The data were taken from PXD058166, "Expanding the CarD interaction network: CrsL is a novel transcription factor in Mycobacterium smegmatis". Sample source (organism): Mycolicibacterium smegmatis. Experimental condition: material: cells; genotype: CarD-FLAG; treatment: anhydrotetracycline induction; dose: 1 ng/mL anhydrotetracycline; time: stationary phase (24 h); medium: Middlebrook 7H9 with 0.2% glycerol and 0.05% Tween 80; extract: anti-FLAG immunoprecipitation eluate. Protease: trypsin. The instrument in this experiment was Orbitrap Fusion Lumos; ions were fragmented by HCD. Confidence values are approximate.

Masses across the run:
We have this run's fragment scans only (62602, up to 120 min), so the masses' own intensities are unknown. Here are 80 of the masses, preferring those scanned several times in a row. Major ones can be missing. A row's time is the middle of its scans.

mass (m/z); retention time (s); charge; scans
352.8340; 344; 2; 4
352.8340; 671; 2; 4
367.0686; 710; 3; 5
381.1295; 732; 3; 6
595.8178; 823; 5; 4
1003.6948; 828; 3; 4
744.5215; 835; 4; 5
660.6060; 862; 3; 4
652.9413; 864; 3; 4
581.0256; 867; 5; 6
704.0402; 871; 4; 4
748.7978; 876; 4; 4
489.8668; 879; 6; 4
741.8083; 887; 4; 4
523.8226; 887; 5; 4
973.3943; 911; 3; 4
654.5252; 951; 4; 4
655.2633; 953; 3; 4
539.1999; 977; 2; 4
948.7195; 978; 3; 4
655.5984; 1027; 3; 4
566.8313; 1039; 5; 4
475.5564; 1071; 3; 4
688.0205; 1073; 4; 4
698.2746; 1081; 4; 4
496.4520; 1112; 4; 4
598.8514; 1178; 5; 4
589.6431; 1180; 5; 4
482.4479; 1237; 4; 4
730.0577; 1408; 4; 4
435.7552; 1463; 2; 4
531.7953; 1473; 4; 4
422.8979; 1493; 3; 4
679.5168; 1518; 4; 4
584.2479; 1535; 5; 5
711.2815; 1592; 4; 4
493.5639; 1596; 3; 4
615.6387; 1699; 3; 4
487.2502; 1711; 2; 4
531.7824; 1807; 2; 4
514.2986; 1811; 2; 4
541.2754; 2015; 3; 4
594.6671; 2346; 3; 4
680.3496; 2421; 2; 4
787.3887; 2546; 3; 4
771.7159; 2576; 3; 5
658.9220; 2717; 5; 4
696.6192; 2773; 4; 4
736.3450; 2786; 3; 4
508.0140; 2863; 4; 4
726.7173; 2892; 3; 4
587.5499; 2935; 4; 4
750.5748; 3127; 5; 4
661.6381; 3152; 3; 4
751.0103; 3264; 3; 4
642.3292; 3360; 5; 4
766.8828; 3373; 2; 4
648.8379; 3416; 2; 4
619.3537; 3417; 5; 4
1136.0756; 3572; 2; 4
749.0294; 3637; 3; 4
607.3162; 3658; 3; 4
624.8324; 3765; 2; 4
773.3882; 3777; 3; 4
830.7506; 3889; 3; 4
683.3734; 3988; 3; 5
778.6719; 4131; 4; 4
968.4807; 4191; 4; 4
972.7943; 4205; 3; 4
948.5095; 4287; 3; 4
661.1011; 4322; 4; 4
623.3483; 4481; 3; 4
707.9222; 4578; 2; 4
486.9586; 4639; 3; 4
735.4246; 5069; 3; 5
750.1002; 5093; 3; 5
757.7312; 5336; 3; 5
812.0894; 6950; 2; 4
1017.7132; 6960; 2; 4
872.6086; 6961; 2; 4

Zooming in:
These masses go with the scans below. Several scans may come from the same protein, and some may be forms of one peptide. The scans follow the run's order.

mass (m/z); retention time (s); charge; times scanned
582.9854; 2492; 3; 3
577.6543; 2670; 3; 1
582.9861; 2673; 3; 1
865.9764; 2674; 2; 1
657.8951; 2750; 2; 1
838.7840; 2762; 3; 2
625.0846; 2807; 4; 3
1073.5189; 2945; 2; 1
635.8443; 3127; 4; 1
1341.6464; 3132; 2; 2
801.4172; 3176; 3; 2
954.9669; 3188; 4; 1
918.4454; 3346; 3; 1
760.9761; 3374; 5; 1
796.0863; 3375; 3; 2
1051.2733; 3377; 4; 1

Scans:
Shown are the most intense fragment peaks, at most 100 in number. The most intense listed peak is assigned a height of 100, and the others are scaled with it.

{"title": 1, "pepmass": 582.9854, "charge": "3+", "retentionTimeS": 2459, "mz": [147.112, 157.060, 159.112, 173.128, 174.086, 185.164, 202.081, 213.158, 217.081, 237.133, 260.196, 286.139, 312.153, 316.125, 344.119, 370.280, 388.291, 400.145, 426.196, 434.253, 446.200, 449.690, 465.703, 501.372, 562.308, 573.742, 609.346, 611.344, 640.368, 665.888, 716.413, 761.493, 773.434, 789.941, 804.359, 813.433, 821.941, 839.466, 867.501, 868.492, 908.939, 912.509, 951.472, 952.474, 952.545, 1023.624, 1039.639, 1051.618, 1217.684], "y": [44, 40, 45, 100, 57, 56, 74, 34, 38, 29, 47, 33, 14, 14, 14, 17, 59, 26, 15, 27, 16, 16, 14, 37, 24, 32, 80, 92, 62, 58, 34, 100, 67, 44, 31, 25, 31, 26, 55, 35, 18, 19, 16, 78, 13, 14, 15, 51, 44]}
Ions assigned:
* 147.112 = y_1
* 260.196 = y_2
* 388.291 = y_3
* 501.372 = y_4
* 761.493 = y_6
* 1217.684 = y_10
* 609.346 = y_10^2
* 665.888 = y_11^2
* 716.413 = y_12^2
* 773.434 = y_13^2
* 202.081 = b_2
* 316.125 = b_3
* 370.280 = y_3-H2O
* 1039.639 = y_9-CH4SO
* 400.145 = b_4-NH3
* 174.086 = a_2
* 344.119 = NND internal
Proposed peptides:
* NSNTLNNDIM[+15.9949]LIKLK: 99%

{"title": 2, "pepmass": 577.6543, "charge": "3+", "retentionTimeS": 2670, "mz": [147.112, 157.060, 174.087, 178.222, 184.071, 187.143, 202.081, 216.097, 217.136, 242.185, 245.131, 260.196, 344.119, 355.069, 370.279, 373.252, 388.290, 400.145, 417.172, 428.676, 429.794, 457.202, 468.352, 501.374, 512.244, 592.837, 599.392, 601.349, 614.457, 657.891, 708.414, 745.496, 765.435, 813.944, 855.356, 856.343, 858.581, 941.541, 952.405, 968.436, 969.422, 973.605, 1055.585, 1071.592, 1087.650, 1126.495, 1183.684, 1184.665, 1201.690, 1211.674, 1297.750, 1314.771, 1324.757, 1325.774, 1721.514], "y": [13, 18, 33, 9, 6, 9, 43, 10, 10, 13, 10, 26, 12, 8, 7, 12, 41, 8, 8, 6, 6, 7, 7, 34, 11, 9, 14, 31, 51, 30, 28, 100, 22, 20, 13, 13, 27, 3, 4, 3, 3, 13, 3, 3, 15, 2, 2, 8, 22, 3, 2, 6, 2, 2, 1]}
Against scan 1, the neutral mass is about 15.99 Da lighter. The peaks in common include that scan's b_2, y_1, y_2, y_3 and y_4. Shifted by that mass, divided by the ion's charge: that scan's y_6 to 745.496, y_10 to 1201.690, y_10^2 to 601.349, y_11^2 to 657.891, y_12^2 to 708.414.
Ions assigned:
* 147.112 = y_1
* 260.196 = y_2
* 388.290 = y_3
* 501.374 = y_4
* 614.457 = y_5
* 745.496 = y_6
* 373.252 = y_6^2
* 858.581 = y_7
* 429.794 = y_7^2
* 973.605 = y_8
* 1087.650 = y_9
* 1201.690 = y_10
* 601.349 = y_10^2
* 1314.771 = y_11
* 657.891 = y_11^2
* 708.414 = y_12^2
* 765.435 = y_13^2
* 202.081 = b_2
* 417.172 = b_4
* 242.185 = y_2-H2O
* 370.279 = y_3-H2O
* 1183.684 = y_10-H2O
* 1184.665 = y_10-NH3
* 592.837 = y_10-NH3^2
* 1297.750 = y_11-NH3
* 184.071 = b_2-H2O
* 400.145 = b_4-NH3
* 512.244 = b_5-H2O
* 855.356 = b_8-H2O
* 856.343 = b_8-NH3
* 968.436 = b_9-H2O
* 969.422 = b_9-NH3
* 174.087 = a_2
* 216.097 = NT internal
* 217.136 = IM-CO internal
* 245.131 = IM internal
* 344.119 = NND internal
* 457.202 = LNND internal
* 468.352 = LIKL internal
Proposed peptides:
* NSNTLNNDIMLIKLK: 99%

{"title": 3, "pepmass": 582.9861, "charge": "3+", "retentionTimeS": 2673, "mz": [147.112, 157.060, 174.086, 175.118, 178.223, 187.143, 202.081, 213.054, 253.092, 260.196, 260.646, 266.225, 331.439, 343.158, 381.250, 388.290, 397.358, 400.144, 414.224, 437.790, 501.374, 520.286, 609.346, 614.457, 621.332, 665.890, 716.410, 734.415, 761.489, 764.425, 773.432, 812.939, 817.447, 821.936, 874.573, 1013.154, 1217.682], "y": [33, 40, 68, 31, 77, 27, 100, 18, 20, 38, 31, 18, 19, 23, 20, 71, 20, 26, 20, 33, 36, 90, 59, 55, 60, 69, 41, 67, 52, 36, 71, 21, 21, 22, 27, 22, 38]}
The same precursor as scan 1, but 4 min later. Recurring here: that scan's y_3, y_4, y_6, y_10, y_10^2, y_11^2, y_12^2 and y_13^2.
Ions assigned:
* 147.112 = y_1
* 260.196 = y_2
* 388.290 = y_3
* 501.374 = y_4
* 614.457 = y_5
* 761.489 = y_6
* 381.250 = y_6^2
* 874.573 = y_7
* 437.790 = y_7^2
* 1217.682 = y_10
* 609.346 = y_10^2
* 665.890 = y_11^2
* 716.410 = y_12^2
* 773.432 = y_13^2
* 202.081 = b_2
* 764.425 = y_13-H2O^2
* 400.144 = b_4-NH3
* 174.086 = a_2
* 343.158 = NDI internal
Proposed peptides:
* NSNTLNNDIM[+15.9949]LIKLK: 99%

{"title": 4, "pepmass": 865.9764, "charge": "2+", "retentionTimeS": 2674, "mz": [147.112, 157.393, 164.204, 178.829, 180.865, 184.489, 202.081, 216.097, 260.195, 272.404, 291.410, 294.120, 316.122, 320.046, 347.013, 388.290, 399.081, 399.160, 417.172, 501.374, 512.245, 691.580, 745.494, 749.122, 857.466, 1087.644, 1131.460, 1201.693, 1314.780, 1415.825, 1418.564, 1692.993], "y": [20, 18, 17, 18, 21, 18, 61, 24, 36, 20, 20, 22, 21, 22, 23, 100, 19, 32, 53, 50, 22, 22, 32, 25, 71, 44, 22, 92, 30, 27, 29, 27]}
The same neutral mass as scan 2, in a different charge state and at about the same time. Recurring here: that scan's y_1, y_2, y_3, y_4, y_6, y_9, y_10 and y_11.
Ions assigned:
* 147.112 = y_1
* 260.195 = y_2
* 388.290 = y_3
* 501.374 = y_4
* 745.494 = y_6
* 1087.644 = y_9
* 1201.693 = y_10
* 1314.780 = y_11
* 1415.825 = y_12
* 202.081 = b_2
* 316.122 = b_3
* 417.172 = b_4
* 399.160 = b_4-H2O
* 512.245 = b_5-H2O
* 857.466 = precursor-NH3^2
* 216.097 = NT internal
Proposed peptides:
* NSNTLNNDIMLIKLK: 99%

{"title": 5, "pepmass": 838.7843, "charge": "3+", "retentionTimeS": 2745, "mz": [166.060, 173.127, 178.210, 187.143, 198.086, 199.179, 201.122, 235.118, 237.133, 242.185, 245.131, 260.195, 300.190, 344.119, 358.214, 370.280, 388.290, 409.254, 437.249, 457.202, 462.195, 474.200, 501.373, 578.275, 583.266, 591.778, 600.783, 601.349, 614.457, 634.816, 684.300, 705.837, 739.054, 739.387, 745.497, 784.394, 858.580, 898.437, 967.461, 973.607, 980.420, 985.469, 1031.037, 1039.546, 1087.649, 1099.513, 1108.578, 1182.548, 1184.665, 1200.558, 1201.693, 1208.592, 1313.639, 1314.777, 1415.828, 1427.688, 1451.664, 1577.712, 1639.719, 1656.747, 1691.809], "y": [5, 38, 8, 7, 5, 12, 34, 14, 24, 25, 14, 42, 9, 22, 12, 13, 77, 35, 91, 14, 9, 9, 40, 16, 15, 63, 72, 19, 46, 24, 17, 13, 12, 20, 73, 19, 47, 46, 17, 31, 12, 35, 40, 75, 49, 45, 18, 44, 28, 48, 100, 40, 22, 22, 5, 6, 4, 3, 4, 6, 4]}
Against scan 2, the neutral mass is about 783.39 Da heavier. The peaks in common include that scan's y_5, y_6, y_7, y_8, y_9, y_10, y_10^2 and y_11. Shifted by that mass: that scan's b_2 to 985.469 (b_9 here), b_4 to 1200.558 (b_11 here).
Ions assigned:
* 260.195 = y_2
* 388.290 = y_3
* 501.373 = y_4
* 614.457 = y_5
* 745.497 = y_6
* 858.580 = y_7
* 973.607 = y_8
* 1087.649 = y_9
* 1201.693 = y_10
* 601.349 = y_10^2
* 1314.777 = y_11
* 1415.828 = y_12
* 1039.546 = y_18^2
* 739.054 = y_19^3
* 201.122 = b_2
* 300.190 = b_3
* 437.249 = b_4
* 784.394 = b_7
* 898.437 = b_8
* 985.469 = b_9
* 1099.513 = b_10
* 1200.558 = b_11
* 600.783 = b_11^2
* 1313.639 = b_12
* 1427.688 = b_13
* 1656.747 = b_15
* 242.185 = y_2-H2O
* 370.280 = y_3-H2O
* 1184.665 = y_10-NH3
* 1031.037 = y_18-NH3^2
* 967.461 = b_9-H2O
* 1182.548 = b_11-H2O
* 591.778 = b_11-H2O^2
* 705.837 = b_13-NH3^2
* 1639.719 = b_15-NH3
* 173.127 = a_2
* 409.254 = a_4
* 235.118 = HP internal
* 237.133 = VH internal
* 245.131 = IM internal
* 344.119 = NND internal
* 358.214 = IML internal
* 457.202 = LNND internal
* 462.195 = PSYN internal
* 474.200 = NDIM internal
* 739.387 = y_19^3 iso1
Proposed peptides:
* SIVHPSYNSNTLNNDIMLIKLK: 99%

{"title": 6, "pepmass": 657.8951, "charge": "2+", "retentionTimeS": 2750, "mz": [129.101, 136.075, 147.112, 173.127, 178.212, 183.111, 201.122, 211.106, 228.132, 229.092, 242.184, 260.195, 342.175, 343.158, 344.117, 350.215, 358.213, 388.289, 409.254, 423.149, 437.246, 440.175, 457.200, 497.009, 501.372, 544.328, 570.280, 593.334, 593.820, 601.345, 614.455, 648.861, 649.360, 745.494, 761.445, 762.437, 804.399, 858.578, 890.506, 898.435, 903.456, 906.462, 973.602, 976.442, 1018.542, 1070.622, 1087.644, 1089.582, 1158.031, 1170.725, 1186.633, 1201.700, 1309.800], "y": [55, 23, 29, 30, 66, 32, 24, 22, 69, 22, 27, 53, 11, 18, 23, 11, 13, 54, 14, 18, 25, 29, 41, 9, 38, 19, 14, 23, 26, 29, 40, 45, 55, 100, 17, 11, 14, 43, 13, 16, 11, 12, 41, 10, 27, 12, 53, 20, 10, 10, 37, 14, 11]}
Relative to scan 4, this peptide measures about 416.16 Da lighter. The peaks in common include that scan's y_1, y_2, y_3, y_4, y_6 and y_9.
Ions assigned:
* 147.112 = y_1
* 260.195 = y_2
* 388.289 = y_3
* 501.372 = y_4
* 614.455 = y_5
* 745.494 = y_6
* 858.578 = y_7
* 973.602 = y_8
* 1087.644 = y_9
* 544.328 = y_9^2
* 601.345 = y_10^2
* 228.132 = b_2
* 342.175 = b_3
* 457.200 = b_4
* 570.280 = b_5
* 129.101 = y_1-H2O
* 242.184 = y_2-H2O
* 1070.622 = y_9-NH3
* 211.106 = b_2-NH3
* 440.175 = b_4-NH3
* 229.092 = NN internal
* 343.158 = NDI internal
* 344.117 = NND internal
* 358.213 = IML internal
Proposed peptides:
* LNNDIMLIKLK: 99%

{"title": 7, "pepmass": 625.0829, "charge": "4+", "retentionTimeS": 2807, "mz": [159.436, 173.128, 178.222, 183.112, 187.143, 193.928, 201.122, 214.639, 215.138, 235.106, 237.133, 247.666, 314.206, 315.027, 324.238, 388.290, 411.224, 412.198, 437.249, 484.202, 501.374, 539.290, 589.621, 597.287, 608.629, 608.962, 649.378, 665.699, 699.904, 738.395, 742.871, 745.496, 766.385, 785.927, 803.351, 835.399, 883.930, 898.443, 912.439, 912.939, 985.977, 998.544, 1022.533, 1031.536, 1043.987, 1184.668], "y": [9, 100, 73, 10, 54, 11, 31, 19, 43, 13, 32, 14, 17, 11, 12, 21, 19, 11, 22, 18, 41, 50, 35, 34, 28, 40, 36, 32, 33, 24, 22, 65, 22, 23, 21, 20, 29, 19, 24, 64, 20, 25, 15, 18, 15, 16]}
Ions assigned:
* 388.290 = y_3
* 501.374 = y_4
* 745.496 = y_6
* 1184.668 = y_10
* 649.378 = y_11^2
* 699.904 = y_12^2
* 201.122 = b_2
* 437.249 = b_4
* 898.443 = b_8
* 183.112 = b_2-H2O
* 766.385 = b_7-H2O
* 173.128 = a_2
Proposed peptides:
* SIVHPSYNSNTLN[-17.0265]NDIMLIKLK: 20%
* SIVHPSYNSNTLNN[-17.0265]DIMLIKLK: 20%
* anything else: 60%
The peaks do not settle the modification site.

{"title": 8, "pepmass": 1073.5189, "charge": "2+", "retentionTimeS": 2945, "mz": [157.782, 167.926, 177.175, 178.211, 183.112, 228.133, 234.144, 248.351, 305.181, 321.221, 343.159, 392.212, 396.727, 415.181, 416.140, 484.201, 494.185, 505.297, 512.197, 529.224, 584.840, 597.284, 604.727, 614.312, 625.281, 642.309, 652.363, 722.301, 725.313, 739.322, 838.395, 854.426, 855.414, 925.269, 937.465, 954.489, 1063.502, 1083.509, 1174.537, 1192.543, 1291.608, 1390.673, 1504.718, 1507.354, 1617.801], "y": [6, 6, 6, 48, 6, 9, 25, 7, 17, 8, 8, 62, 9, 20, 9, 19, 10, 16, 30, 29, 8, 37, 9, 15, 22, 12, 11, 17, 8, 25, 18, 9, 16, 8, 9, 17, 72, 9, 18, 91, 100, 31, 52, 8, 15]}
Ions assigned:
* 234.144 = y_2
* 305.181 = y_3
* 392.212 = y_4
* 505.297 = y_5
* 652.363 = y_6
* 1063.502 = y_10
* 1192.543 = y_11
* 1291.608 = y_12
* 1390.673 = y_13
* 1504.718 = y_14
* 1617.801 = y_15
* 415.181 = b_4
* 529.224 = b_5
* 642.309 = b_6
* 855.414 = b_8
* 954.489 = b_9
* 1174.537 = y_11-H2O
* 512.197 = b_5-NH3
* 625.281 = b_6-NH3
* 739.322 = b_7-NH3
* 838.395 = b_8-NH3
* 937.465 = b_9-NH3
* 614.312 = a_6
* 228.133 = NI internal
* 343.159 = DNI internal
* 416.140 = GEDN internal
Proposed peptides:
* LGEDNINVVEGN[-17.0265]EQFISASK: 60%
* LGEDNINVVEGNEQ[-17.0265]FISASK: 15%
* anything else: 25%
The peaks do not settle the modification site.

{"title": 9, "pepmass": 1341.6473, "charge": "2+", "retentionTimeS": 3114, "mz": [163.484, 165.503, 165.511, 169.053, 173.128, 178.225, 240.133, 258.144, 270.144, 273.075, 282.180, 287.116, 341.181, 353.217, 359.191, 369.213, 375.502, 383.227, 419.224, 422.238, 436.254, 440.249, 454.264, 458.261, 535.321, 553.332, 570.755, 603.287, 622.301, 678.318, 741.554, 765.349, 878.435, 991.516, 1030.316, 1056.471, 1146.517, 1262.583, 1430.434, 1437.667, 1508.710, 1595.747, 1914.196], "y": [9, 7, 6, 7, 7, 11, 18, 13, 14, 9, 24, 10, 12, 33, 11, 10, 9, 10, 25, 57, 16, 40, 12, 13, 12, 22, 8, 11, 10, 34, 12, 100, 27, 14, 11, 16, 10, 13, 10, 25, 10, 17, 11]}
Ions assigned:
* 419.224 = y_4
* 678.318 = y_6
* 765.349 = y_7
* 878.435 = y_8
* 991.516 = y_9
* 1437.667 = y_13
* 1508.710 = y_14
* 1595.747 = y_15
* 1056.471 = y_20^2
* 258.144 = b_3
* 458.261 = b_5
* 603.287 = y_5-H2O
* 1262.583 = y_11-NH3
* 240.133 = b_3-H2O
* 353.217 = b_4-H2O
* 440.249 = b_5-H2O
* 553.332 = b_6-H2O
* 359.191 = ASIS internal
Proposed peptides:
* VASISLPTSC[+57.0215]ASAGTQC[+57.0215]LISGW[+15.9949]GNTK: 40%
* anything else: 60%

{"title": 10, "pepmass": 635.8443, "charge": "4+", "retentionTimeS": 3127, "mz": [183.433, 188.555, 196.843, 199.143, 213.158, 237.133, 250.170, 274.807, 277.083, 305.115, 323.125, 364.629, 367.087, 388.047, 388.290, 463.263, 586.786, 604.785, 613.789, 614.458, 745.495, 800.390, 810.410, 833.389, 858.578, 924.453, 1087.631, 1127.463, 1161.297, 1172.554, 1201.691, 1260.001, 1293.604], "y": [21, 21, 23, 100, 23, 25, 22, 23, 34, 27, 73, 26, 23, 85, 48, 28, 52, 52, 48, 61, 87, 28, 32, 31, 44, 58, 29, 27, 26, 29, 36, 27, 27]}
Ions assigned:
* 388.290 = y_3
* 614.458 = y_5
* 745.495 = y_6
* 858.578 = y_7
* 1201.691 = y_10
* 463.263 = b_4
* 810.410 = b_7
* 924.453 = b_8
* 613.789 = b_11^2
* 604.785 = b_11-H2O^2
* 199.143 = a_2
* 213.158 = IV internal
* 237.133 = VH internal
Proposed peptides:
* [+26.0157]-SIVHPSYNSNTLNNDIMLIKLK: 30%
* anything else: 70%

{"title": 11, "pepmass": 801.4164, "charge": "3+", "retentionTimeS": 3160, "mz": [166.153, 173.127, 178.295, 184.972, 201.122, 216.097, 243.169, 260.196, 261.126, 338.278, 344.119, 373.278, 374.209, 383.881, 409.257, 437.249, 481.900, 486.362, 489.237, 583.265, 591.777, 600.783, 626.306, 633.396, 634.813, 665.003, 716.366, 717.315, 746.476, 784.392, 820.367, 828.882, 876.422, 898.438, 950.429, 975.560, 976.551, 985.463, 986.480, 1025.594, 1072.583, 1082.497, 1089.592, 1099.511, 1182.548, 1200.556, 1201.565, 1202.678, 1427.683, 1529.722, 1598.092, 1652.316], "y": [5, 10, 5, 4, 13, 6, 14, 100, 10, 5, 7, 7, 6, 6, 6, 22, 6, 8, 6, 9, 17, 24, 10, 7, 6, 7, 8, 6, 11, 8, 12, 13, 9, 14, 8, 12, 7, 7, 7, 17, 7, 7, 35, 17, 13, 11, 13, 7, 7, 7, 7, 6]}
Relative to scan 5, the neutral mass is about 112.10 Da lighter. Shared peaks include scan 5's b_4, b_7, b_8, b_9, b_10, b_11, b_11^2 and b_13. Shifted by that mass: scan 5's y_6 to 633.396 (y_5 here), y_7 to 746.476 (y_6 here), y_10 to 1089.592 (y_9 here), y_11 to 1202.678 (y_10 here).
Ions assigned:
* 260.196 = y_2
* 373.278 = y_3
* 486.362 = y_4
* 633.396 = y_5
* 746.476 = y_6
* 1089.592 = y_9
* 1202.678 = y_10
* 201.122 = b_2
* 437.249 = b_4
* 784.392 = b_7
* 898.438 = b_8
* 985.463 = b_9
* 1099.511 = b_10
* 1200.556 = b_11
* 600.783 = b_11^2
* 1427.683 = b_13
* 828.882 = b_15^2
* 243.169 = y_2-NH3
* 1025.594 = y_9-CH4SO
* 1182.548 = b_11-H2O
* 591.777 = b_11-H2O^2
* 820.367 = b_15-NH3^2
* 876.422 = b_16-H2O^2
* 950.429 = b_17-NH3^2
* 173.127 = a_2
* 409.257 = a_4
* 216.097 = NT internal
* 261.126 = IM[+15.9949] internal
* 344.119 = NND internal
* 374.209 = IM[+15.9949]L internal
* 489.237 = DIM[+15.9949]L internal
* 1201.565 = b_11 iso1
Proposed peptides:
* SIVHPSYNSNTLNNDIM[+15.9949]LIKL: 99%

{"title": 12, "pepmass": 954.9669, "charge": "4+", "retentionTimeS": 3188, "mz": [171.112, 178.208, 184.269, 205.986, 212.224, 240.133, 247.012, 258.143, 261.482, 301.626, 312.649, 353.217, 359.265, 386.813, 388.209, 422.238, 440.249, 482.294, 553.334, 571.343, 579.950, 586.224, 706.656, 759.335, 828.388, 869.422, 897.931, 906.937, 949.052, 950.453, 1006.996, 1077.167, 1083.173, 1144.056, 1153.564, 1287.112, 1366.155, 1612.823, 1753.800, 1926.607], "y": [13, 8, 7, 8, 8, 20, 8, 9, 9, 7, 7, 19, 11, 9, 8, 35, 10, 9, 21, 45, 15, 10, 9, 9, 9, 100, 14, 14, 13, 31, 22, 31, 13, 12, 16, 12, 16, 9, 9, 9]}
Ions assigned:
* 359.265 = y_3
* 1153.564 = y_11
* 906.937 = y_17^2
* 950.453 = y_18^2
* 1006.996 = y_19^2
* 171.112 = b_2
* 258.143 = b_3
* 571.343 = b_6
* 869.422 = y_16-H2O^2
* 897.931 = y_17-H2O^2
* 240.133 = b_3-H2O
* 353.217 = b_4-H2O
* 440.249 = b_5-H2O
* 553.334 = b_6-H2O
Proposed peptides:
* VASISLPTSC[+57.0215]ASAGTQC[+57.0215]LISGW[+15.9949]GNTKSSGTSYPDVLK: 35%
* anything else: 65%

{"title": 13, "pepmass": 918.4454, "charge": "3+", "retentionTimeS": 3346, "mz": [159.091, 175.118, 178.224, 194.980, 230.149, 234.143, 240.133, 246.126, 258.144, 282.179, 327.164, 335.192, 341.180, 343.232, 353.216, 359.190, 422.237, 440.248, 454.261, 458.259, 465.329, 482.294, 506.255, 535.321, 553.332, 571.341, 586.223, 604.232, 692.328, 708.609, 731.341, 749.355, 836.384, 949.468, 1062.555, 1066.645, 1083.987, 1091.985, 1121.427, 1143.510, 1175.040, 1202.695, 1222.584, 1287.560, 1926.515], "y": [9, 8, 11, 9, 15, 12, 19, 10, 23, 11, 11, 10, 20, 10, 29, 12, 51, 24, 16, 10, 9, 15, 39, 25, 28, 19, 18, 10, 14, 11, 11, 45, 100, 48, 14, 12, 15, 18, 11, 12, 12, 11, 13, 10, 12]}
Ions assigned:
* 234.143 = y_2
* 335.192 = y_3
* 506.255 = y_5
* 692.328 = y_6
* 749.355 = y_7
* 836.384 = y_8
* 949.468 = y_9
* 1062.555 = y_10
* 1222.584 = y_11
* 1091.985 = y_21^2
* 258.144 = b_3
* 458.259 = b_5
* 571.341 = b_6
* 731.341 = y_7-H2O
* 240.133 = b_3-H2O
* 353.216 = b_4-H2O
* 440.248 = b_5-H2O
* 553.332 = b_6-H2O
* 230.149 = a_3
* 359.190 = ASIS internal
* 604.232 = PTSC[+57.0215]AS internal
* 159.091 = immonium W
Proposed peptides:
* VASISLPTSC[+57.0215]ASAGTQC[+57.0215]LISGWGNTKS: 90%

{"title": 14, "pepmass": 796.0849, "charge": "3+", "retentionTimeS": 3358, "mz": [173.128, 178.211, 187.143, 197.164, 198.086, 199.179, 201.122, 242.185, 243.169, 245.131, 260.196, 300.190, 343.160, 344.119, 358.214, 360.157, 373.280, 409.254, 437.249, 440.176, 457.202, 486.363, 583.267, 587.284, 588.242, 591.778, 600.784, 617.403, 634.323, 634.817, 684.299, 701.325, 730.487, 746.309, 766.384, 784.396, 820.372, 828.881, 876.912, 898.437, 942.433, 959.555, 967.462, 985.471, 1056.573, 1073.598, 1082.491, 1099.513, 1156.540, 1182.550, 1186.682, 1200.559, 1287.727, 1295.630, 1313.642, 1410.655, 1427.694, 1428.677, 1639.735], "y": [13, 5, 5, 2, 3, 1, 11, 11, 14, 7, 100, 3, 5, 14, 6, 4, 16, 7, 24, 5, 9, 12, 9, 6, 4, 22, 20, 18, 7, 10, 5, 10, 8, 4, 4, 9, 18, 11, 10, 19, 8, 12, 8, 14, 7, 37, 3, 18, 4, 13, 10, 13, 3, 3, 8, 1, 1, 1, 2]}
Against scan 11, the neutral mass is about 15.99 Da lighter. The peaks in common include scan 11's b_10, b_11, b_11^2, b_13, b_15^2, y_2, y_3 and y_4. Shifted by that mass: that scan's y_5 to 617.403, y_6 to 730.487, y_9 to 1073.598, y_10 to 1186.682.
Ions assigned:
* 260.196 = y_2
* 373.280 = y_3
* 187.143 = y_3^2
* 486.363 = y_4
* 617.403 = y_5
* 730.487 = y_6
* 959.555 = y_8
* 1073.598 = y_9
* 1186.682 = y_10
* 1287.727 = y_11
* 201.122 = b_2
* 300.190 = b_3
* 437.249 = b_4
* 784.396 = b_7
* 898.437 = b_8
* 985.471 = b_9
* 1099.513 = b_10
* 1200.559 = b_11
* 600.784 = b_11^2
* 1313.642 = b_12
* 1427.694 = b_13
* 828.881 = b_15^2
* 242.185 = y_2-H2O
* 243.169 = y_2-NH3
* 1056.573 = y_9-NH3
* 766.384 = b_7-H2O
* 967.462 = b_9-H2O
* 1082.491 = b_10-NH3
* 1182.550 = b_11-H2O
* 591.778 = b_11-H2O^2
* 1295.630 = b_12-H2O
* 1410.655 = b_13-NH3
* 1639.735 = b_15-NH3
* 820.372 = b_15-NH3^2
* 876.912 = b_16-NH3^2
* 942.433 = b_17-NH3^2
* 173.128 = a_2
* 409.254 = a_4
* 245.131 = IM internal
* 343.160 = NDI internal
* 344.119 = NND internal
* 358.214 = IML internal
* 360.157 = DIM internal
* 457.202 = LNND internal
Proposed peptides:
* SIVHPSYNSNTLNNDIMLIKL: 99%

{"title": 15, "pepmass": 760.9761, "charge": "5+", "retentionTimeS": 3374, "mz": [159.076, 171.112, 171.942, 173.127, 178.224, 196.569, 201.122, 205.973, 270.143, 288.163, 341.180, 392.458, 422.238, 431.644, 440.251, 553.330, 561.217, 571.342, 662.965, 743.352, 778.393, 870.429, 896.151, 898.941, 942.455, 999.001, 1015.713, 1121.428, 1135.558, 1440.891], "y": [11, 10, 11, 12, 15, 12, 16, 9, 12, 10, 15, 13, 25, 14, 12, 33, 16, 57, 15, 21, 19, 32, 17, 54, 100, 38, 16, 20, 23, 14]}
Ions assigned:
* 870.429 = y_16^2
* 898.941 = y_17^2
* 942.455 = y_18^2
* 999.001 = y_19^2
* 1135.558 = y_21^2
* 171.112 = b_2
* 571.342 = b_6
* 440.251 = b_5-H2O
* 553.330 = b_6-H2O
* 159.076 = AS internal
* 173.127 = SI-CO internal
* 201.122 = SI internal
Proposed peptides:
* VASISLPTSC[+57.0215]ASAGTQC[+57.0215]LISGWGNTKSSGTSYPDVLK: 60%
* anything else: 40%

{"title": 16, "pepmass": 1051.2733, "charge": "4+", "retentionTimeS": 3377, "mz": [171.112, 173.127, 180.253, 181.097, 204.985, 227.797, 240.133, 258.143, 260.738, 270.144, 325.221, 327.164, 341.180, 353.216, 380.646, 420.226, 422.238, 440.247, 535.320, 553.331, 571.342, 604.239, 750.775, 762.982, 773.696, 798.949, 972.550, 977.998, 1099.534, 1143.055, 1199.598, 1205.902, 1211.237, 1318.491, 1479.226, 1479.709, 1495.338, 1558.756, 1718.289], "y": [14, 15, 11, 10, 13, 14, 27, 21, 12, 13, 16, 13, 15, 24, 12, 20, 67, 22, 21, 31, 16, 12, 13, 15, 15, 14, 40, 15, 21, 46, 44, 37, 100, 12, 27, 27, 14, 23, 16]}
Ions assigned:
* 420.226 = y_3
* 972.550 = y_8
* 977.998 = y_18^2
* 1099.534 = y_20^2
* 1143.055 = y_21^2
* 1199.598 = y_22^2
* 1479.226 = y_27^2
* 1211.237 = y_34^3
* 171.112 = b_2
* 258.143 = b_3
* 571.342 = b_6
* 240.133 = b_3-H2O
* 353.216 = b_4-H2O
* 440.247 = b_5-H2O
* 553.331 = b_6-H2O
* 604.239 = PTSC[+57.0215]AS internal
Proposed peptides:
* VASISLPTSC[+57.0215]ASAGTQC[+57.0215]LISGWGNTKSSGTSYPDVLKC[+57.0215]LK: 90%

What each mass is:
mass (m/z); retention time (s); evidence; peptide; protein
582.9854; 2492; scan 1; NSNTLNNDIM[+15.9949]LIKLK; PRSS1 of Bos taurus, a contaminant
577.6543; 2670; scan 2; NSNTLNNDIMLIKLK; PRSS1 of Bos taurus, a contaminant
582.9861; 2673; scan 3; NSNTLNNDIM[+15.9949]LIKLK; PRSS1 of Bos taurus, a contaminant
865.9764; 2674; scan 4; NSNTLNNDIMLIKLK; PRSS1 of Bos taurus, a contaminant
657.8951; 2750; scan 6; LNNDIMLIKLK; PRSS1 of Bos taurus, a contaminant
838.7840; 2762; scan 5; SIVHPSYNSNTLNNDIMLIKLK; PRSS1 of Bos taurus, a contaminant
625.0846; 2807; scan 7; SIVHPSYNSNTLN[-17.0265]NDIMLIKLK (only a guess); PRSS1 of Bos taurus, a contaminant, if the peptide is right
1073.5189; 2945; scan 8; LGEDNINVVEGN[-17.0265]EQFISASK (uncertain); PRSS1 of Bos taurus, a contaminant, if the peptide is right
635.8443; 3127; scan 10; [+26.0157]-SIVHPSYNSNTLNNDIMLIKLK (only a guess); PRSS1 of Bos taurus, a contaminant, if the peptide is right
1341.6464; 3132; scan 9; VASISLPTSC[+57.0215]ASAGTQC[+57.0215]LISGW[+15.9949]GNTK (only a guess); PRSS1 of Bos taurus, a contaminant, if the peptide is right
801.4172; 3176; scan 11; SIVHPSYNSNTLNNDIM[+15.9949]LIKL; PRSS1 of Bos taurus, a contaminant
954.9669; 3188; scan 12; VASISLPTSC[+57.0215]ASAGTQC[+57.0215]LISGW[+15.9949]GNTKSSGTSYPDVLK (only a guess); PRSS1 of Bos taurus, a contaminant, if the peptide is right
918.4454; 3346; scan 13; VASISLPTSC[+57.0215]ASAGTQC[+57.0215]LISGWGNTKS; PRSS1 of Bos taurus, a contaminant
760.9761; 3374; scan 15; VASISLPTSC[+57.0215]ASAGTQC[+57.0215]LISGWGNTKSSGTSYPDVLK (uncertain); PRSS1 of Bos taurus, a contaminant, if the peptide is right
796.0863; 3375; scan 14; SIVHPSYNSNTLNNDIMLIKL; PRSS1 of Bos taurus, a contaminant
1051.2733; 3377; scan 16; VASISLPTSC[+57.0215]ASAGTQC[+57.0215]LISGWGNTKSSGTSYPDVLKC[+57.0215]LK; PRSS1 of Bos taurus, a contaminant

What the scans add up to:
- Scans 1, 2, 3, 4, 5, 6, 11, 13, 14 and 16: 6 peptides of Serine protease 1 (PRSS1, P00760, Bos taurus), a common contaminant. These scans cover residues 93-114 and 123-162 of its 246 residues. Scans 7, 8, 9, 10, 12 and 15 may belong here too.